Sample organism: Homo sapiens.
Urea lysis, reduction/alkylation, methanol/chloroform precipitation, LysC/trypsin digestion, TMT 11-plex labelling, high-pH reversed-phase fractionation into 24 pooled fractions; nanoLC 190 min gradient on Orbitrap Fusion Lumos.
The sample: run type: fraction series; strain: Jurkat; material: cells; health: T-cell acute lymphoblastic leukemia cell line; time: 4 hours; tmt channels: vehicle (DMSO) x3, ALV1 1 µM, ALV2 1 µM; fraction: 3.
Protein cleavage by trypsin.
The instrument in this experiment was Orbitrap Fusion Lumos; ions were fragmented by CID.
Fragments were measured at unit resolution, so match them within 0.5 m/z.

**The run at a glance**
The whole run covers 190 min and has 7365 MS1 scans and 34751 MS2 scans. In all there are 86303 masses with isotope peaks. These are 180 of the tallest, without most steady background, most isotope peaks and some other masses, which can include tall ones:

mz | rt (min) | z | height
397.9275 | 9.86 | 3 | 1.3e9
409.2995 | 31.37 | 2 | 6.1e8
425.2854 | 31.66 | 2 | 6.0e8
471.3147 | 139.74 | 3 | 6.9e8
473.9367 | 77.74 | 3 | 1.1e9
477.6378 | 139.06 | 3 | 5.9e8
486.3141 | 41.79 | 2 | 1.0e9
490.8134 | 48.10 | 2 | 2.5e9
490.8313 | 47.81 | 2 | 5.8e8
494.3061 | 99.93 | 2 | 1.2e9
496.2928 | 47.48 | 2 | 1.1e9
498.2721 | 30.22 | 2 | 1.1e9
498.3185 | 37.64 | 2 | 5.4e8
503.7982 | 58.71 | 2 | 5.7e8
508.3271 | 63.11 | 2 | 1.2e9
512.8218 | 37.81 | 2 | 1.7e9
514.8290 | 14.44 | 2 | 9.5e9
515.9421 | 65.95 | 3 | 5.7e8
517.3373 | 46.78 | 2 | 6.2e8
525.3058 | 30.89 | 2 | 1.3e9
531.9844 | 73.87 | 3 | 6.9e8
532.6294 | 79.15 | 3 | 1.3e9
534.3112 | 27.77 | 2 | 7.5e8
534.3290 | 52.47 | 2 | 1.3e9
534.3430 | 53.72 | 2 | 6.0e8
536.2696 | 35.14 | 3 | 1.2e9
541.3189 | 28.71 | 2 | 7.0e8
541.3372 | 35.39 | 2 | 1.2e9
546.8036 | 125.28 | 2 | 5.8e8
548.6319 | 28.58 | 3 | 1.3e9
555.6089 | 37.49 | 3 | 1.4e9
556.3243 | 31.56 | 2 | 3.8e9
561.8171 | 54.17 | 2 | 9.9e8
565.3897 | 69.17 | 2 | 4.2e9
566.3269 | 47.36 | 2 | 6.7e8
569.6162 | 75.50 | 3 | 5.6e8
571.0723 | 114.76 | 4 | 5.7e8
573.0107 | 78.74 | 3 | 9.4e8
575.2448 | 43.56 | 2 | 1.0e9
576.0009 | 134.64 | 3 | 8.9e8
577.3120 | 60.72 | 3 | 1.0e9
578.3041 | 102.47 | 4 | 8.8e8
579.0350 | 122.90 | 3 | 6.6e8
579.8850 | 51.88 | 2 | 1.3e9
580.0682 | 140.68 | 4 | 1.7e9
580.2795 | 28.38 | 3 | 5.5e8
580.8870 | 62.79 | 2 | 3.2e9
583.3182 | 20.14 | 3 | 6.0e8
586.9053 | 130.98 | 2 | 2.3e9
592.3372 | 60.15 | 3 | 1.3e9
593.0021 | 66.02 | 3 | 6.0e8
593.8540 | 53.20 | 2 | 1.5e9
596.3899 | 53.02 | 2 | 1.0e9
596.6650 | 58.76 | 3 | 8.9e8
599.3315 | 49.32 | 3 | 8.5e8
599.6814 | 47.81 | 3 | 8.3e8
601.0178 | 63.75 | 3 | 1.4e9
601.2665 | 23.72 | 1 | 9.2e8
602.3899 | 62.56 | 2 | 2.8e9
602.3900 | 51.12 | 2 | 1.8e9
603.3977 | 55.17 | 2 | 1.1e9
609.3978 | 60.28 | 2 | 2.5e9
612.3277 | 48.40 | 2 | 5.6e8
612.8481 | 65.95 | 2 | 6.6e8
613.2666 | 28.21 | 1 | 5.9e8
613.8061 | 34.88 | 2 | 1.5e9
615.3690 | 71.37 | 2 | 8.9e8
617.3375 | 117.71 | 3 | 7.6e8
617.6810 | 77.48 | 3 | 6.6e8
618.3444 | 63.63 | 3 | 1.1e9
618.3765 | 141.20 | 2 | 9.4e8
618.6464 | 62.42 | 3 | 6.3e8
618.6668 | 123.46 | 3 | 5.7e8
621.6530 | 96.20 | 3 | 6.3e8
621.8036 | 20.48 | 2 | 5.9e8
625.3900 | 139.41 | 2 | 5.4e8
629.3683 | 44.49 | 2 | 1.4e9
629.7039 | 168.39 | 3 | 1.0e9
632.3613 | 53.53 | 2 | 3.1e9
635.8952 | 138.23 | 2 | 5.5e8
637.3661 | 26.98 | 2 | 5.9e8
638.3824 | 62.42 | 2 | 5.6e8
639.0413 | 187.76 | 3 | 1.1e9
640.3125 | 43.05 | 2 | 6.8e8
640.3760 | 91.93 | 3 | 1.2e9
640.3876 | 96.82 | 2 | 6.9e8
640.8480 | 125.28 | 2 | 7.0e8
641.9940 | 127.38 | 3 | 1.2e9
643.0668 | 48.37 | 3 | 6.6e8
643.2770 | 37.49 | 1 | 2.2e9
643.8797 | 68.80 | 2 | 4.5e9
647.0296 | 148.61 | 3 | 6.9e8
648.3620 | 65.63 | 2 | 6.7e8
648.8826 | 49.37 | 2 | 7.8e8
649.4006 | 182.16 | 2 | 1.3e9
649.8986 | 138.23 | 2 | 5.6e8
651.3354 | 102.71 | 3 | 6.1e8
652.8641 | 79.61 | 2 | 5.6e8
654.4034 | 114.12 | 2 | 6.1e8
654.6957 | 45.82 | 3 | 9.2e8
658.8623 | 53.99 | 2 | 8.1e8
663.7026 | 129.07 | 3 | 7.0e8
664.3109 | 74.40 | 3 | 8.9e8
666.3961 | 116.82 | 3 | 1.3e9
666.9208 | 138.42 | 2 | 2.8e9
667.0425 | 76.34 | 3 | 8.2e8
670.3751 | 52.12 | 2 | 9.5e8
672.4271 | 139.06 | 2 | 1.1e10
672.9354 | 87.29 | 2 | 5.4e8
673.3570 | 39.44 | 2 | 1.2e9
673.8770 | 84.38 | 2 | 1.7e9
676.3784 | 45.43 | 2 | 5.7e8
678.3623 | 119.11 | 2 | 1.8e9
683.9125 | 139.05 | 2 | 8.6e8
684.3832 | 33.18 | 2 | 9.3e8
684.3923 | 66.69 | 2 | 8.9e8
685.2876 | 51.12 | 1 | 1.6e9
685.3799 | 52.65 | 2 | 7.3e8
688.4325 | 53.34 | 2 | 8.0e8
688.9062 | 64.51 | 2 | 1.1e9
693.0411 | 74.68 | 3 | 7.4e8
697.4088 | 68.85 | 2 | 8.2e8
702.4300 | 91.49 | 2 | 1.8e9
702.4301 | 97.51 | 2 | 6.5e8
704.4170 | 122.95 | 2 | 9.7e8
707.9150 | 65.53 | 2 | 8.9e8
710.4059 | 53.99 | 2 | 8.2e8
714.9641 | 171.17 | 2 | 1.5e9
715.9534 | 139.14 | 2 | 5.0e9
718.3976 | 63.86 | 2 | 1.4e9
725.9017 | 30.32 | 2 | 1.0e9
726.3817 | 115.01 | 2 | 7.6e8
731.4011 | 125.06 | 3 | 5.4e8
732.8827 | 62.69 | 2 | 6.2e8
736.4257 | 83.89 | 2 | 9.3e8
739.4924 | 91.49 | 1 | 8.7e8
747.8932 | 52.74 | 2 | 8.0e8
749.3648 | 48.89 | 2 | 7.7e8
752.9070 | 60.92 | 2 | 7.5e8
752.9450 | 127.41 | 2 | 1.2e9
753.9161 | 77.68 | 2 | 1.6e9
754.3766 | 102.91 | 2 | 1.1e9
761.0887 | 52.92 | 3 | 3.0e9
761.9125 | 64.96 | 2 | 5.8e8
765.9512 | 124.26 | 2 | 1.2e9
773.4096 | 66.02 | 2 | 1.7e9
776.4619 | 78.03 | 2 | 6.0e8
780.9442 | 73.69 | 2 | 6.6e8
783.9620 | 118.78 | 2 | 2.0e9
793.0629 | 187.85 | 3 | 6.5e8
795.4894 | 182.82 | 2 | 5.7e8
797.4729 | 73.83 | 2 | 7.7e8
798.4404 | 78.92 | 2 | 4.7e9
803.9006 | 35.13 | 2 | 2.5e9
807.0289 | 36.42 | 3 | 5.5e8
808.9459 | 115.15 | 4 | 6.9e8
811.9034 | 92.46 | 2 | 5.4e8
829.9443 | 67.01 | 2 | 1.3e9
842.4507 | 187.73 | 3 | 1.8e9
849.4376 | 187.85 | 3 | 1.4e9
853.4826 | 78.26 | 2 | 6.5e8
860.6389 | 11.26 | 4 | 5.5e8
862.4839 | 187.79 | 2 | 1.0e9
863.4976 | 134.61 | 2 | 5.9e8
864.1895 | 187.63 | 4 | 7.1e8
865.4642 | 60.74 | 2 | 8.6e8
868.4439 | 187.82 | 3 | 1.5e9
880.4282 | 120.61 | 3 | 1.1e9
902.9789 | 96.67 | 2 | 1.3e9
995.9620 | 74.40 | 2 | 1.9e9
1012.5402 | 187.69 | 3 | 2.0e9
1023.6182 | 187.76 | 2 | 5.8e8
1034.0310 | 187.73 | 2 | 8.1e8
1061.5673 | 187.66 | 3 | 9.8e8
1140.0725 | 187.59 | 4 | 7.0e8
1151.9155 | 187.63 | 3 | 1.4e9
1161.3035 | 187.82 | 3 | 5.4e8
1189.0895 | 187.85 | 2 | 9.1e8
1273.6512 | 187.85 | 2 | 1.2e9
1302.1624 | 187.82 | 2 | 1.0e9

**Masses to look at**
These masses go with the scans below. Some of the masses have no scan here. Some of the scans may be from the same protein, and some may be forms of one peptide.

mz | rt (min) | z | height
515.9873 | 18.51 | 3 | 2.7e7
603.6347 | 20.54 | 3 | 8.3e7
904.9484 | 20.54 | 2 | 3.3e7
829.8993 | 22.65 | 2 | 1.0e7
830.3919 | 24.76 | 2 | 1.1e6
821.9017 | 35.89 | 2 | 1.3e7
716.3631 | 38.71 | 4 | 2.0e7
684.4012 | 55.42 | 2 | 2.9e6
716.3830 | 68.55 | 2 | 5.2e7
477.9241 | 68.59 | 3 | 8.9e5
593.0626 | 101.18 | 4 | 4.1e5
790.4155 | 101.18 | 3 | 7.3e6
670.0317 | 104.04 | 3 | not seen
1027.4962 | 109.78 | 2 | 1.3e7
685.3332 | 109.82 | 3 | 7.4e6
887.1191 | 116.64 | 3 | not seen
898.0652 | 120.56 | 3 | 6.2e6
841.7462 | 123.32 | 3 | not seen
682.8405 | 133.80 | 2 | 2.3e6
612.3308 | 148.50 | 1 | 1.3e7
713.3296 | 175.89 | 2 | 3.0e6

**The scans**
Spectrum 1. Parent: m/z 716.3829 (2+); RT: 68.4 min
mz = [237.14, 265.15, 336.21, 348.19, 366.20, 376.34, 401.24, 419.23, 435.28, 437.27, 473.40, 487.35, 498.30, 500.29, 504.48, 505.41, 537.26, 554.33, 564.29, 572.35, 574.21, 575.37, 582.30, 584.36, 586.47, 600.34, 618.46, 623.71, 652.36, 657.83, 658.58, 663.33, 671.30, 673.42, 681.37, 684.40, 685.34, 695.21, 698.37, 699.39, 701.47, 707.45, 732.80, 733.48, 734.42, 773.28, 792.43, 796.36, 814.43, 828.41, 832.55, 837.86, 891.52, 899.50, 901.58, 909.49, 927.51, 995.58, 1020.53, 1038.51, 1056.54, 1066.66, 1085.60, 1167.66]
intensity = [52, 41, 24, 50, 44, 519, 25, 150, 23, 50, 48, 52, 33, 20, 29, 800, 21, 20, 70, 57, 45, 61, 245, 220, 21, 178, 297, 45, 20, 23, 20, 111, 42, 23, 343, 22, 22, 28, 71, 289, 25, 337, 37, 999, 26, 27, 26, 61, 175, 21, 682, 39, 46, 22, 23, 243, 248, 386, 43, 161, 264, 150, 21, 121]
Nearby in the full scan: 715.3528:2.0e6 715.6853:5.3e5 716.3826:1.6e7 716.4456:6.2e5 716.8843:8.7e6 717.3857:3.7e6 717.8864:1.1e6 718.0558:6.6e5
Interpreted peaks: 237.14 is a2, 265.15 is b2, 348.19 is b3-18, 366.20 is b3, 376.34 is y1, 419.23 is b4-18, 437.27 is b4, 487.35 is y2-18, 498.30 is y6^2+, 505.41 is y2, 572.35 is a5, 582.30 is b5-18, 584.36 is y8^2+, 600.34 is b5, 618.46 is y3, 681.37 is b6-18, 699.39 is b6, 707.45 is prec-18^2+, 733.48 is y4, 734.42 is y4 isotope, 796.36 is b7-18, 814.43 is b7, 832.55 is y5, 899.50 is a8, 909.49 is b8-18, 927.51 is b8, 995.58 is y6, 1038.51 is b9-18, 1056.54 is b9, 1066.66 is y7, 1167.66 is y8
Leading candidate: TYTAYVDLEK[+229.1629] (0.99)
Protein: Tyrosine--tRNA ligase, cytoplasmic (YARS1, P54577)

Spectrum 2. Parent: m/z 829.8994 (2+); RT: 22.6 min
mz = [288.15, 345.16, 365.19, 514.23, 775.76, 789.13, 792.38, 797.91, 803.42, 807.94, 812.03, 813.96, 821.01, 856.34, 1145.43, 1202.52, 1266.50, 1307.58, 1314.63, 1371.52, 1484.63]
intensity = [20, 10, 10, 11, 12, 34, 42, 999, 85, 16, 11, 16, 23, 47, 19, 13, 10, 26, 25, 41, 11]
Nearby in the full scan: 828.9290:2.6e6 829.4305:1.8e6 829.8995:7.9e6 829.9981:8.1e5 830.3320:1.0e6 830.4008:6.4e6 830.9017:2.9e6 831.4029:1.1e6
Interpreted peaks: 288.15 is y2, 365.19 is a1, 514.23 is y4, 803.42 is y7, 821.01 is prec-18^2+, 856.34 is b5, 1145.43 is b8, 1266.50 is y11, 1371.52 is b10, 1484.63 is b11
Leading candidate: [+229.1629]-YM[+15.9949]NSDTTSPELR (0.90)
Protein: Paired amphipathic helix protein Sin3a (SIN3A, Q96ST3)

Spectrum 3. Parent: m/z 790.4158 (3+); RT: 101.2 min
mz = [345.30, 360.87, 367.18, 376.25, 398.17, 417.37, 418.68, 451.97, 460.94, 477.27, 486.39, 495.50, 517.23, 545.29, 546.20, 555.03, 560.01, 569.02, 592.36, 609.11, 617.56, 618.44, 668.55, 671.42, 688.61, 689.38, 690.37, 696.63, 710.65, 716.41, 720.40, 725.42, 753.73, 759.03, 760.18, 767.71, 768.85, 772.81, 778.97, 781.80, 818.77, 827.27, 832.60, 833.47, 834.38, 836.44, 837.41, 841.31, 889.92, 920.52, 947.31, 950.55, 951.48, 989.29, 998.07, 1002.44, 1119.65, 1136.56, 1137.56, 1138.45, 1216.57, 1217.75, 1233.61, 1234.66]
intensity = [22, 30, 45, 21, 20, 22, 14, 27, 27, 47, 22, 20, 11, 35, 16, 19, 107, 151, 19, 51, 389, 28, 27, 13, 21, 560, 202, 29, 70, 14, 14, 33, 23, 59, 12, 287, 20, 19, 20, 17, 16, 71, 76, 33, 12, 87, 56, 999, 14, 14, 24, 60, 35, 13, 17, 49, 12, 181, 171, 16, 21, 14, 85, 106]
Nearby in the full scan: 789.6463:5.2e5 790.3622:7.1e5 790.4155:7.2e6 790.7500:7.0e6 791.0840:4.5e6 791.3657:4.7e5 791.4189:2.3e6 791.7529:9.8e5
Interpreted peaks: 345.30 is y4^2+, 360.87 is b5^2+, 367.18 is b1, 376.25 is y1, 417.37 is b6^2+, 477.27 is y2, 569.02 is b9^2+ or y7^2+, 617.56 is y8^2+ or b10^2+, 689.38 is y4, 690.37 is y4 isotope, 720.40 is b5, 725.42 is y10^2+, 767.71 is b12^2+, 833.47 is b6, 834.38 is b6 isotope, 836.44 is y5, 837.41 is y5 isotope, 841.31 is b13^2+, 920.52 is b7, 950.55 is y6, 951.48 is y6 isotope, 1136.56 is y7 or b9, 1233.61 is y8 or b10
Leading candidate: [+229.1629]-HPGQALSSEPWNFPDTK[+229.1629] (0.99)
Protein: Trimethylguanosine synthase (TGS1, Q96RS0)

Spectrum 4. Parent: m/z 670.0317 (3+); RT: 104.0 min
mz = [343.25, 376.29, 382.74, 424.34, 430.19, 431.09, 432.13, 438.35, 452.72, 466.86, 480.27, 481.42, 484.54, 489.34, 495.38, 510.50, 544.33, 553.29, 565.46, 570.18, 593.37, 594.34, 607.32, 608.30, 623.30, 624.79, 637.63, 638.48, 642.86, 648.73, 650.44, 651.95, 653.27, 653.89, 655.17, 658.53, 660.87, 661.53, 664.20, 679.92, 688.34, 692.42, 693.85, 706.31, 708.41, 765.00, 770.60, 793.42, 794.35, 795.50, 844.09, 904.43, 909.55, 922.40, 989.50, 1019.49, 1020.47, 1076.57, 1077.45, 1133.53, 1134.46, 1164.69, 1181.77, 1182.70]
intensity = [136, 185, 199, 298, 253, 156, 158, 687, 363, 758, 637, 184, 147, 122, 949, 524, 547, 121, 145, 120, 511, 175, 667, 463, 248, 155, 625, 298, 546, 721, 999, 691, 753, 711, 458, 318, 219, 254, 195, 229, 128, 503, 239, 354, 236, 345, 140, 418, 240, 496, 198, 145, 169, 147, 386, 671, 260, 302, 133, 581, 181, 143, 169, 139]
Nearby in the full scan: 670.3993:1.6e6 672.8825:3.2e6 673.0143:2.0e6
Interpreted peaks: 343.25 is b1, 438.35 is b6^2+, 466.86 is b7^2+, 480.27 is b2, 481.42 is b2 isotope, 495.38 is b8^2+, 510.50 is y9^2+, 565.46 is a3, 593.37 is b3, 594.34 is b3 isotope, 607.32 is y5, 650.44 is b4, 651.95 is b11^2+, 664.20 is prec-18^3+, 679.92 is y13^2+, 688.34 is y6-18, 706.31 is y6, 708.41 is y14^2+, 765.00 is y15^2+, 793.42 is y7, 844.09 is b15^2+, 904.43 is y8-18 or a7, 922.40 is y8, 989.50 is b8, 1019.49 is y9, 1020.47 is y9 isotope, 1076.57 is y10, 1077.45 is y10 isotope, 1133.53 is y11, 1134.46 is y11 isotope
Leading candidate: [+229.1629]-IHLGPQGGPESVGEVFR (0.99)
Protein: Armadillo repeat-containing protein 5 (ARMC5, Q96C12)

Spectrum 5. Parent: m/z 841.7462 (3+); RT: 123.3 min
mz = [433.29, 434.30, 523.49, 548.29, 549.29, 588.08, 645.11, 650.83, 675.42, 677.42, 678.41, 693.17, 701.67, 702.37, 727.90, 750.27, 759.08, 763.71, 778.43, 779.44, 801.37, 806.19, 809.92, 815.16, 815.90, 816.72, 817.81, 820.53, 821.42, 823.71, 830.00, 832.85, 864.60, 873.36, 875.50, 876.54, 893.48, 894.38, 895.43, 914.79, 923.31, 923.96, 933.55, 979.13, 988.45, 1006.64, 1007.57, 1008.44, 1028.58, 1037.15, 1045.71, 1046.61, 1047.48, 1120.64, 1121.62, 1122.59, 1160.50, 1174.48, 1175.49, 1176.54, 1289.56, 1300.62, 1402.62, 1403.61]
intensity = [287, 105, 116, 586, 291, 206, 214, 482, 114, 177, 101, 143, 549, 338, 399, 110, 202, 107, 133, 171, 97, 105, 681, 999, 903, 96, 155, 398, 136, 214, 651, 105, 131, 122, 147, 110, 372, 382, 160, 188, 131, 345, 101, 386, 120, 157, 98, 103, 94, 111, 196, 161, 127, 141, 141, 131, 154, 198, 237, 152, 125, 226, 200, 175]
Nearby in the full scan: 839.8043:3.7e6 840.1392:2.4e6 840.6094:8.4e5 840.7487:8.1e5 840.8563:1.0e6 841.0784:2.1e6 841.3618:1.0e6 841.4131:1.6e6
Interpreted peaks: 433.29 is y2, 434.30 is y2 isotope, 548.29 is y3, 677.42 is y4, 678.41 is y4 isotope, 701.67 is b10^2+, 759.08 is b11^2+, 778.43 is y5, 815.16 is b12^2+, 873.36 is b13^2+, 893.48 is y6, 979.13 is b15-18^2+, 1006.64 is y7, 1007.57 is y7 isotope, 1045.71 is b16^2+, 1120.64 is y8, 1174.48 is b8, 1289.56 is b9, 1402.62 is b10, 1403.61 is b10 isotope
Leading candidate: [+229.1629]-DLDDEDLEN[+0.9840]LNLDTEDGK[+229.1629] picked at isotope +1 (0.70); or [+229.1629]-DLDDEDLENLNLDTEDGK[+229.1629] picked at isotope +2 (0.15)
The extra dalton could be deamidation or an isotope peak.
Protein: Histone-lysine N-methyltransferase 2C (KMT2C, Q8NEZ4)

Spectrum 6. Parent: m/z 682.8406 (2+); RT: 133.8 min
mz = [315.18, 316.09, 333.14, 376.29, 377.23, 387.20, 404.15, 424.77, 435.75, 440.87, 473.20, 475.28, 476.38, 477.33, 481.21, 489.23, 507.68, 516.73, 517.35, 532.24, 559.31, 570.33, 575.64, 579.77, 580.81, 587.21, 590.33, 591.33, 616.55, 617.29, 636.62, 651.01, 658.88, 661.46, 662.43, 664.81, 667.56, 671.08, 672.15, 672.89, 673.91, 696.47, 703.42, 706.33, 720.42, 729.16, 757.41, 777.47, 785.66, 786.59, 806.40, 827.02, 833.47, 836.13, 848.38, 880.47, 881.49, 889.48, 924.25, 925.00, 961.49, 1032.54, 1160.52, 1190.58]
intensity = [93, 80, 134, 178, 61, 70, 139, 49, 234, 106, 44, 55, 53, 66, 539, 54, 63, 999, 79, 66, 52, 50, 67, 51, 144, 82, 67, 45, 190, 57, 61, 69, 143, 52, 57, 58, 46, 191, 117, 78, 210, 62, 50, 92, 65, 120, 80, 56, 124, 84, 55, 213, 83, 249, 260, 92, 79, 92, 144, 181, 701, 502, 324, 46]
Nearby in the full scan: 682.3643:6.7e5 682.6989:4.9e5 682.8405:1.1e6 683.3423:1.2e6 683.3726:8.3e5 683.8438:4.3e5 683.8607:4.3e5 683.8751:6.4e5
Interpreted peaks: 315.18 is a1 or y2-18, 333.14 is y2, 387.20 is y3-17, 404.15 is y3, 517.35 is y4, 559.31 is b3, 673.91 is prec-18^2+, 806.40 is y6, 848.38 is b5, 961.49 is b6, 1032.54 is b7, 1160.52 is b8
Leading candidate: [+229.1629]-ISEEC[+57.0215]IAQW (0.99)
Protein: Tyrosine--tRNA ligase, cytoplasmic (YARS1, P54577)

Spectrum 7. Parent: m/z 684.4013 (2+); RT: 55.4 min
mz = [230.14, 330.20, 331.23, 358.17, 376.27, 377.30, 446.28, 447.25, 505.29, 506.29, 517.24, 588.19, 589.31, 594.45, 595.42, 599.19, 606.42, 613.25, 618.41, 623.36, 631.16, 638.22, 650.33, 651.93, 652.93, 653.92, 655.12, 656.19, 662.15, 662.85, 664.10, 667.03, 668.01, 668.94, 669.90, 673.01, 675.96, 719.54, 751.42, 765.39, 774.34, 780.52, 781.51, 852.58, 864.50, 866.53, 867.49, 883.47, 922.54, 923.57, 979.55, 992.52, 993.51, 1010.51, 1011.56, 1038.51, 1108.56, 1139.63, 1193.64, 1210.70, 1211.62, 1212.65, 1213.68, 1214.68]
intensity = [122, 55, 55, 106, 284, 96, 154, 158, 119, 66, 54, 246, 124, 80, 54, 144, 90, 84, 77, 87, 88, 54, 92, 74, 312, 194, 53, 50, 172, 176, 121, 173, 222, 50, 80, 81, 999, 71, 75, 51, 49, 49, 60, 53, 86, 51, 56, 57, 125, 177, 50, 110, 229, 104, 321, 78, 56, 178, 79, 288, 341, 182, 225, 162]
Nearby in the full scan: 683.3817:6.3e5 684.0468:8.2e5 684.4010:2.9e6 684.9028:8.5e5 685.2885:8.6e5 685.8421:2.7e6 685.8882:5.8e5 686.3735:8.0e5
Interpreted peaks: 331.23 is b1, 358.17 is y1-18, 376.27 is y1, 377.30 is y1 isotope, 446.28 is b2, 447.25 is y2, 517.24 is b3, 588.19 is b4, 589.31 is b4 isotope, 594.45 is y3, 774.34 is b6, 780.52 is y5, 922.54 is y7, 992.52 is b8
Leading candidate: [+229.1629]-TDAAVSFAK[+229.1629] (0.99)
Protein: ADP/ATP translocase 2 (SLC25A5, P05141)

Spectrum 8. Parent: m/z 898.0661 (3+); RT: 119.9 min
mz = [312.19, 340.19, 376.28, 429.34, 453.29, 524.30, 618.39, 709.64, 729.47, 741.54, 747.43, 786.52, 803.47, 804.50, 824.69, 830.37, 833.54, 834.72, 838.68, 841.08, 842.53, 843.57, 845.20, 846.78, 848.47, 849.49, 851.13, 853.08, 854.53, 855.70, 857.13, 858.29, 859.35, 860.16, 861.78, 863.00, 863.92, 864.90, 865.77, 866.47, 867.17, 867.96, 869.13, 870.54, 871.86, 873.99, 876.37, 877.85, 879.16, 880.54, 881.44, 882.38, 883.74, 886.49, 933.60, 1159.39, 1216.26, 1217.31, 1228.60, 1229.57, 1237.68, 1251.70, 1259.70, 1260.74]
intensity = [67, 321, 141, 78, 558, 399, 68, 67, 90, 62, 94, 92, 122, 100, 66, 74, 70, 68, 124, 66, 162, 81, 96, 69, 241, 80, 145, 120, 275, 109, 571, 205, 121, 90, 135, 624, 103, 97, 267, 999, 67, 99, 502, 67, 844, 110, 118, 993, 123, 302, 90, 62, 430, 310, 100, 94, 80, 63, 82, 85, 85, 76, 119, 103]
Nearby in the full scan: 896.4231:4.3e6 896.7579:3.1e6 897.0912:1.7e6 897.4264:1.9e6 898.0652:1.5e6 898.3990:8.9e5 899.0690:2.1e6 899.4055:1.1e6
Interpreted peaks: no ion series assigned
Leading candidate: none found

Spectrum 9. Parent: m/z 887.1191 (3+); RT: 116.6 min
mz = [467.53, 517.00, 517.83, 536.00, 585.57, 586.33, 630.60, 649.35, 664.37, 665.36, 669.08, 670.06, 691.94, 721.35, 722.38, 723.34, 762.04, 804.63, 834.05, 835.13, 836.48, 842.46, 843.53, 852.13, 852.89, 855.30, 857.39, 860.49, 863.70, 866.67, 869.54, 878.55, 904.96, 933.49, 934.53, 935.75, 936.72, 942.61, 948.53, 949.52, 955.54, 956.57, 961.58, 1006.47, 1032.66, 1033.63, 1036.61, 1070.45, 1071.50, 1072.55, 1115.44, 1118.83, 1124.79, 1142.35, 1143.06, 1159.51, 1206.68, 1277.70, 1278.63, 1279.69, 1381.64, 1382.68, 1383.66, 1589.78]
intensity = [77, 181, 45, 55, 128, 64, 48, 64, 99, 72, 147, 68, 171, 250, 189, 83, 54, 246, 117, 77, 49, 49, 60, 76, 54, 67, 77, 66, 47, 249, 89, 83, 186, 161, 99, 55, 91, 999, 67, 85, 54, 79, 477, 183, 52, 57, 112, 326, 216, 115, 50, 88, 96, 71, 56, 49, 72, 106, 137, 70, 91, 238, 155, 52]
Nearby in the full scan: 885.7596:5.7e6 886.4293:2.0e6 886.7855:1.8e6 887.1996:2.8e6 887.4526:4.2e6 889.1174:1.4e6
Interpreted peaks: 517.00 is b7^2+, 536.00 is y10^2+, 585.57 is y11^2+ or y5, 804.63 is b5, 843.53 is b14^2+, 863.70 is y17^2+, 869.54 is y8-17, 933.49 is b6, 934.53 is b6 isotope, 955.54 is y9-18, 956.57 is y9-17, 1032.66 is b7, 1070.45 is y10, 1071.50 is y10 isotope, 1206.68 is b9, 1277.70 is b10, 1381.64 is y13
Leading candidate: [+229.1629]-IPNSYEVSSAPDVPSMGLVSSHR picked at isotope +1 (0.75)
Protein: Histone-lysine N-methyltransferase 2C (KMT2C, Q8NEZ4), if the peptide is right

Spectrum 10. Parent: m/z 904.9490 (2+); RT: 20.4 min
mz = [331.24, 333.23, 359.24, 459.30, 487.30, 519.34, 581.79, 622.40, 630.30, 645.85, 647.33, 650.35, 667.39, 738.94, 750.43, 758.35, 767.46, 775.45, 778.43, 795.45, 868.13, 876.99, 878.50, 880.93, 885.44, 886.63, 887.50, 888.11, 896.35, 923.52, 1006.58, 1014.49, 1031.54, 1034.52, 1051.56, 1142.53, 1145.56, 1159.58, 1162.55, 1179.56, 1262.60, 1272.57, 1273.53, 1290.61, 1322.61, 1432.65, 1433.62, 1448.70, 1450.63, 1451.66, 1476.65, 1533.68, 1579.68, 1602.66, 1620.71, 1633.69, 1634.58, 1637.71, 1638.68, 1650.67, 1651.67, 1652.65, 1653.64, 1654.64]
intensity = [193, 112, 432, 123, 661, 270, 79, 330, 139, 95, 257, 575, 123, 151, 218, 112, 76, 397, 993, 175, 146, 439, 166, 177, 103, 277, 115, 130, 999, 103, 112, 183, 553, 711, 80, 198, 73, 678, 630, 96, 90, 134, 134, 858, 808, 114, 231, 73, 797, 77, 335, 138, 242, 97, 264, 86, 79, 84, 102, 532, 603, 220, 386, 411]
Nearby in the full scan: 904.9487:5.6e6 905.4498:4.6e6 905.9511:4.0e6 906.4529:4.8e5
Interpreted peaks: 331.24 is a1, 333.23 is y3, 359.24 is b1, 459.30 is a2, 487.30 is b2, 519.34 is y4, 622.40 is a3, 630.30 is y5-17, 647.33 is y5, 650.35 is b3, 750.43 is a4, 758.35 is y6-17, 775.45 is y6, 778.43 is b4, 878.50 is a5, 885.44 is y7-18, 896.35 is prec-18^2+, 1014.49 is y8-17, 1031.54 is y8, 1034.52 is b6, 1142.53 is y9-17, 1145.56 is b7-17, 1159.58 is y9, 1162.55 is b7, 1262.60 is a8, 1272.57 is b8-18, 1273.53 is b8-18 isotope, 1290.61 is b8, 1322.61 is y10, 1432.65 is y11-18, 1433.62 is y11-17, 1448.70 is a9, 1450.63 is y11, 1451.66 is y11 isotope, 1476.65 is b9, 1533.68 is b10, 1602.66 is b11-18, 1620.71 is b11
Leading candidate: [+229.1629]-EQYQQQQQWGSR[+14.0157] (0.90)
Protein: Heterogeneous nuclear ribonucleoprotein D0 (HNRNPD, Q14103)

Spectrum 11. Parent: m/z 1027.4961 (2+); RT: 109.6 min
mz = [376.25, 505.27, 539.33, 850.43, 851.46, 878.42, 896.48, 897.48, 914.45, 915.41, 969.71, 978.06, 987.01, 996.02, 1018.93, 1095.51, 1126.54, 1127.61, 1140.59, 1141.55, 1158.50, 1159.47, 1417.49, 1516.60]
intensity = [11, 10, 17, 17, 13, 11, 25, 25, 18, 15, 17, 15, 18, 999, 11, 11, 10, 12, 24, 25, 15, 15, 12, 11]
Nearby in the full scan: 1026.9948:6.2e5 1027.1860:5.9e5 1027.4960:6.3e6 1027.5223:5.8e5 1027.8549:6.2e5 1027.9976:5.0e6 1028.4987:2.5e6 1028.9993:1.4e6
Interpreted peaks: 376.25 is y1, 505.27 is b3, 539.33 is y2, 897.48 is b6-17, 914.45 is b6, 1140.59 is y7, 1141.55 is b8-17, 1158.50 is b8
Leading candidate: [+229.1629]-GAFFM[+15.9949]DEDEEVYK[+229.1629] (0.90)
Protein: Microfibrillar-associated protein 1 (MFAP1, P55081)

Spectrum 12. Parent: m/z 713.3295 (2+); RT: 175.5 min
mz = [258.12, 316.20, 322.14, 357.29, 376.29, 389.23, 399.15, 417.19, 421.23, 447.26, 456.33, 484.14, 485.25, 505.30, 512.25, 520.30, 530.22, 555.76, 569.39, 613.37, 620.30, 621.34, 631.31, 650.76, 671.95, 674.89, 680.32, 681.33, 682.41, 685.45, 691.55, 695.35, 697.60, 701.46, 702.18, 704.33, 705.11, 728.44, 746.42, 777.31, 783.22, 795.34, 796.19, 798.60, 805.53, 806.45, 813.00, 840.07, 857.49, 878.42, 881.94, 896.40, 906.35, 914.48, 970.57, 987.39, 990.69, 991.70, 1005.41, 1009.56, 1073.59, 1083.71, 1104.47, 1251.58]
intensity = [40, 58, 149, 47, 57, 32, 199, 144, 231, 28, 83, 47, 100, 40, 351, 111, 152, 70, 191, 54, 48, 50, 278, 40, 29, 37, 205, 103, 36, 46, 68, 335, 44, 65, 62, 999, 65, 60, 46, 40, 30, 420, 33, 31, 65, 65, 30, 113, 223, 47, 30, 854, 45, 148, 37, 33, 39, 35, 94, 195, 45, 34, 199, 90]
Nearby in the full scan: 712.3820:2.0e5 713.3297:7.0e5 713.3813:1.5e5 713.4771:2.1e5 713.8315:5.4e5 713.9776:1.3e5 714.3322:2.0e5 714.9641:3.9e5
Interpreted peaks: no ion series assigned
Leading candidate: no peptide assigned

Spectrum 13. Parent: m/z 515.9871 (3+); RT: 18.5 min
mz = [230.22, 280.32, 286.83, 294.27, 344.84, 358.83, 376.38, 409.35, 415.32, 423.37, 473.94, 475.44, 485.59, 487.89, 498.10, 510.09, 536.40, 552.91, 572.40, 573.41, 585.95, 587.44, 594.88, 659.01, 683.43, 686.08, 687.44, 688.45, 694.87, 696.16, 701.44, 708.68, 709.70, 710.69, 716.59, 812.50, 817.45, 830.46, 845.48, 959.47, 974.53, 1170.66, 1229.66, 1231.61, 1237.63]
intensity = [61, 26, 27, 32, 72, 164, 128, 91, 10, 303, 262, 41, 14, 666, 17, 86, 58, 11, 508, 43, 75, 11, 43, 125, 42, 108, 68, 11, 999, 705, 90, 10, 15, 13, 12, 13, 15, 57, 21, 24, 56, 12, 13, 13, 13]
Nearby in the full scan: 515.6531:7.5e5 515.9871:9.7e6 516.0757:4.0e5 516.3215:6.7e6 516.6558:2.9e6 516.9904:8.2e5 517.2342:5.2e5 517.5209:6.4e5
Interpreted peaks: 286.83 is y3^2+, 294.27 is b1^2+, 358.83 is b2^2+, 376.38 is y1, 423.37 is b3^2+, 475.44 is y2, 487.89 is b4^2+, 510.09 is prec-18^3+, 536.40 is b5^2+, 572.40 is y3, 573.41 is y3 isotope, 585.95 is b6^2+, 587.44 is b1, 683.43 is y4-18, 701.44 is y4, 830.46 is y5, 845.48 is b3, 959.47 is y6, 974.53 is b4, 1170.66 is b6
Leading candidate: [+229.1629]-K[+229.1629]EEEPVK[+229.1629] (0.99)
Protein: Heterogeneous nuclear ribonucleoprotein D0 (HNRNPD, Q14103) (or a close relative)

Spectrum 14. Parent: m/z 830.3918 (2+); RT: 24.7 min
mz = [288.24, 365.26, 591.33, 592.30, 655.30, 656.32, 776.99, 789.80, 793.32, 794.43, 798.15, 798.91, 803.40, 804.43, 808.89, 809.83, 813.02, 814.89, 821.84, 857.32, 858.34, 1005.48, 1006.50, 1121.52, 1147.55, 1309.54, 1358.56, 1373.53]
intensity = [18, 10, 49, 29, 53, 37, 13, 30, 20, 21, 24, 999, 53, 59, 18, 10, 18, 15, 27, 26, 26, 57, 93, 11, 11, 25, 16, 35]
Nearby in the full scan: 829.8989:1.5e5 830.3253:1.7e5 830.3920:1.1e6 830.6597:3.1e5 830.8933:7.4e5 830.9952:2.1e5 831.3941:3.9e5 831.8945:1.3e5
Interpreted peaks: 288.24 is y2, 365.26 is a1, 655.30 is b3, 803.40 is y7, 857.32 is b5, 1005.48 is y9
Leading candidate: [+229.1629]-YM[+15.9949]N[+0.9840]SDTTSPELR (0.40)
Protein: Paired amphipathic helix protein Sin3a (SIN3A, Q96ST3), if the peptide is right

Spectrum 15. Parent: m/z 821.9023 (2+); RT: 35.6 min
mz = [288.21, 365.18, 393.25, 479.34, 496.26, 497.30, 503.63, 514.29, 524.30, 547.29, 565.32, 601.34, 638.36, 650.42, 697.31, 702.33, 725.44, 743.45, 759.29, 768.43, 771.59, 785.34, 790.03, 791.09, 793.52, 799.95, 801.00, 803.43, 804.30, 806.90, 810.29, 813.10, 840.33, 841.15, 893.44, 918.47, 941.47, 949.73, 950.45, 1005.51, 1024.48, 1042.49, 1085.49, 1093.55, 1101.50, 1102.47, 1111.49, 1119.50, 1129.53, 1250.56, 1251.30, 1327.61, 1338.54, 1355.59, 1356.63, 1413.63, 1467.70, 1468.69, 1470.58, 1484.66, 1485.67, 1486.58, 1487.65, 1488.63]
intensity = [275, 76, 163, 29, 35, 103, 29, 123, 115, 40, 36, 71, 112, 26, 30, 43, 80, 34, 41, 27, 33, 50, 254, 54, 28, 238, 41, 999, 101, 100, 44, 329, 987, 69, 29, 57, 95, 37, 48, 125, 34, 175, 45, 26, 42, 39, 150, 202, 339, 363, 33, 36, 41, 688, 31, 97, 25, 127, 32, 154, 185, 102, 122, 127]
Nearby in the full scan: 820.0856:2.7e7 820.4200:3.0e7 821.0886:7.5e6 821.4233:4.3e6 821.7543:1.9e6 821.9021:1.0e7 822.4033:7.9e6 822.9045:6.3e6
Relative to scan 2, the neutral mass is about 15.99 Da lighter. Recurring here: that scan's y2, y4 and y7. Shifted by that mass: scan 2's b5 to 840.33, b8 to 1129.53, b10 to 1355.59, b11 to 1468.69, y11 to 1250.56.
Interpreted peaks: 288.21 is y2, 365.18 is a1, 393.25 is b1, 497.30 is y4-17, 514.29 is y4, 524.30 is b2, 601.34 is y5, 638.36 is b3, 697.31 is a4, 702.33 is y6, 725.44 is b4, 785.34 is y7-18, 803.43 is y7, 804.30 is y7 isotope, 813.10 is prec-18^2+, 840.33 is b5, 841.15 is b5 isotope, 918.47 is y8, 941.47 is b6, 1005.51 is y9, 1024.48 is b7-18, 1042.49 is b7, 1111.49 is b8-18, 1119.50 is y10, 1129.53 is b8, 1250.56 is y11, 1327.61 is a10, 1338.54 is b10-17, 1355.59 is b10, 1356.63 is b10 isotope, 1468.69 is b11
Leading candidate: [+229.1629]-YMNSDTTSPELR (0.99)
Protein: Paired amphipathic helix protein Sin3a (SIN3A, Q96ST3)

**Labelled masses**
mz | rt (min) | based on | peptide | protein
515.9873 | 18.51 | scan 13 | [+229.1629]-K[+229.1629]EEEPVK[+229.1629] | HNRNPD (or a close relative)
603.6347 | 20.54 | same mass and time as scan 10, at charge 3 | [+229.1629]-EQYQQQQQWGSR[+14.0157] | HNRNPD
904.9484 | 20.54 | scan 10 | [+229.1629]-EQYQQQQQWGSR[+14.0157] | HNRNPD
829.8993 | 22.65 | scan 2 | [+229.1629]-YM[+15.9949]NSDTTSPELR | SIN3A
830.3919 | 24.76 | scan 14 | [+229.1629]-YM[+15.9949]N[+0.9840]SDTTSPELR (only a guess) | SIN3A, if the peptide is right
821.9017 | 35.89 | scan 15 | [+229.1629]-YMNSDTTSPELR | SIN3A
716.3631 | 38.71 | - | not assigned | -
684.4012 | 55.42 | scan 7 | [+229.1629]-TDAAVSFAK[+229.1629] | SLC25A5
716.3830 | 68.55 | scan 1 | TYTAYVDLEK[+229.1629] | YARS1
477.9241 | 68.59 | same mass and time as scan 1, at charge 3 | TYTAYVDLEK[+229.1629] | YARS1
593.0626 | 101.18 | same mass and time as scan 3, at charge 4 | [+229.1629]-HPGQALSSEPWNFPDTK[+229.1629] | TGS1
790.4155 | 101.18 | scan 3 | [+229.1629]-HPGQALSSEPWNFPDTK[+229.1629] | TGS1
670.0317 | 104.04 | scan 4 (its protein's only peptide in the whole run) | [+229.1629]-IHLGPQGGPESVGEVFR | ARMC5 (rests on one peptide)
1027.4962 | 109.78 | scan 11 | [+229.1629]-GAFFM[+15.9949]DEDEEVYK[+229.1629] | MFAP1
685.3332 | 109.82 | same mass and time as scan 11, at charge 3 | [+229.1629]-GAFFM[+15.9949]DEDEEVYK[+229.1629] | MFAP1
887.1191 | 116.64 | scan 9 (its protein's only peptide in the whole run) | [+229.1629]-IPNSYEVSSAPDVPSMGLVSSHR picked at isotope +1 (uncertain) | KMT2C, if the peptide is right (rests on one peptide)
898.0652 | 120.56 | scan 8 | not assigned | -
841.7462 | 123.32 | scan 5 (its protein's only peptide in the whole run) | [+229.1629]-DLDDEDLEN[+0.9840]LNLDTEDGK[+229.1629] picked at isotope +1 (uncertain) | KMT2C (rests on one peptide)
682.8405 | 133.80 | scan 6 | [+229.1629]-ISEEC[+57.0215]IAQW | YARS1
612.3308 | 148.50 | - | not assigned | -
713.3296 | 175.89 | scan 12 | not assigned | -

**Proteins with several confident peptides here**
- Scans 1 and 6: 2 peptides of Tyrosine--tRNA ligase, cytoplasmic (YARS1, P54577). These scans cover residues 288-297 and 497-505 of its 528 residues.
- Scans 10 and 13: 2 peptides of Heterogeneous nuclear ribonucleoprotein D0 (HNRNPD, Q14103). These scans cover residues 231-237 and 261-272 of its 355 residues. 1 of the peptides could also come from a close relative.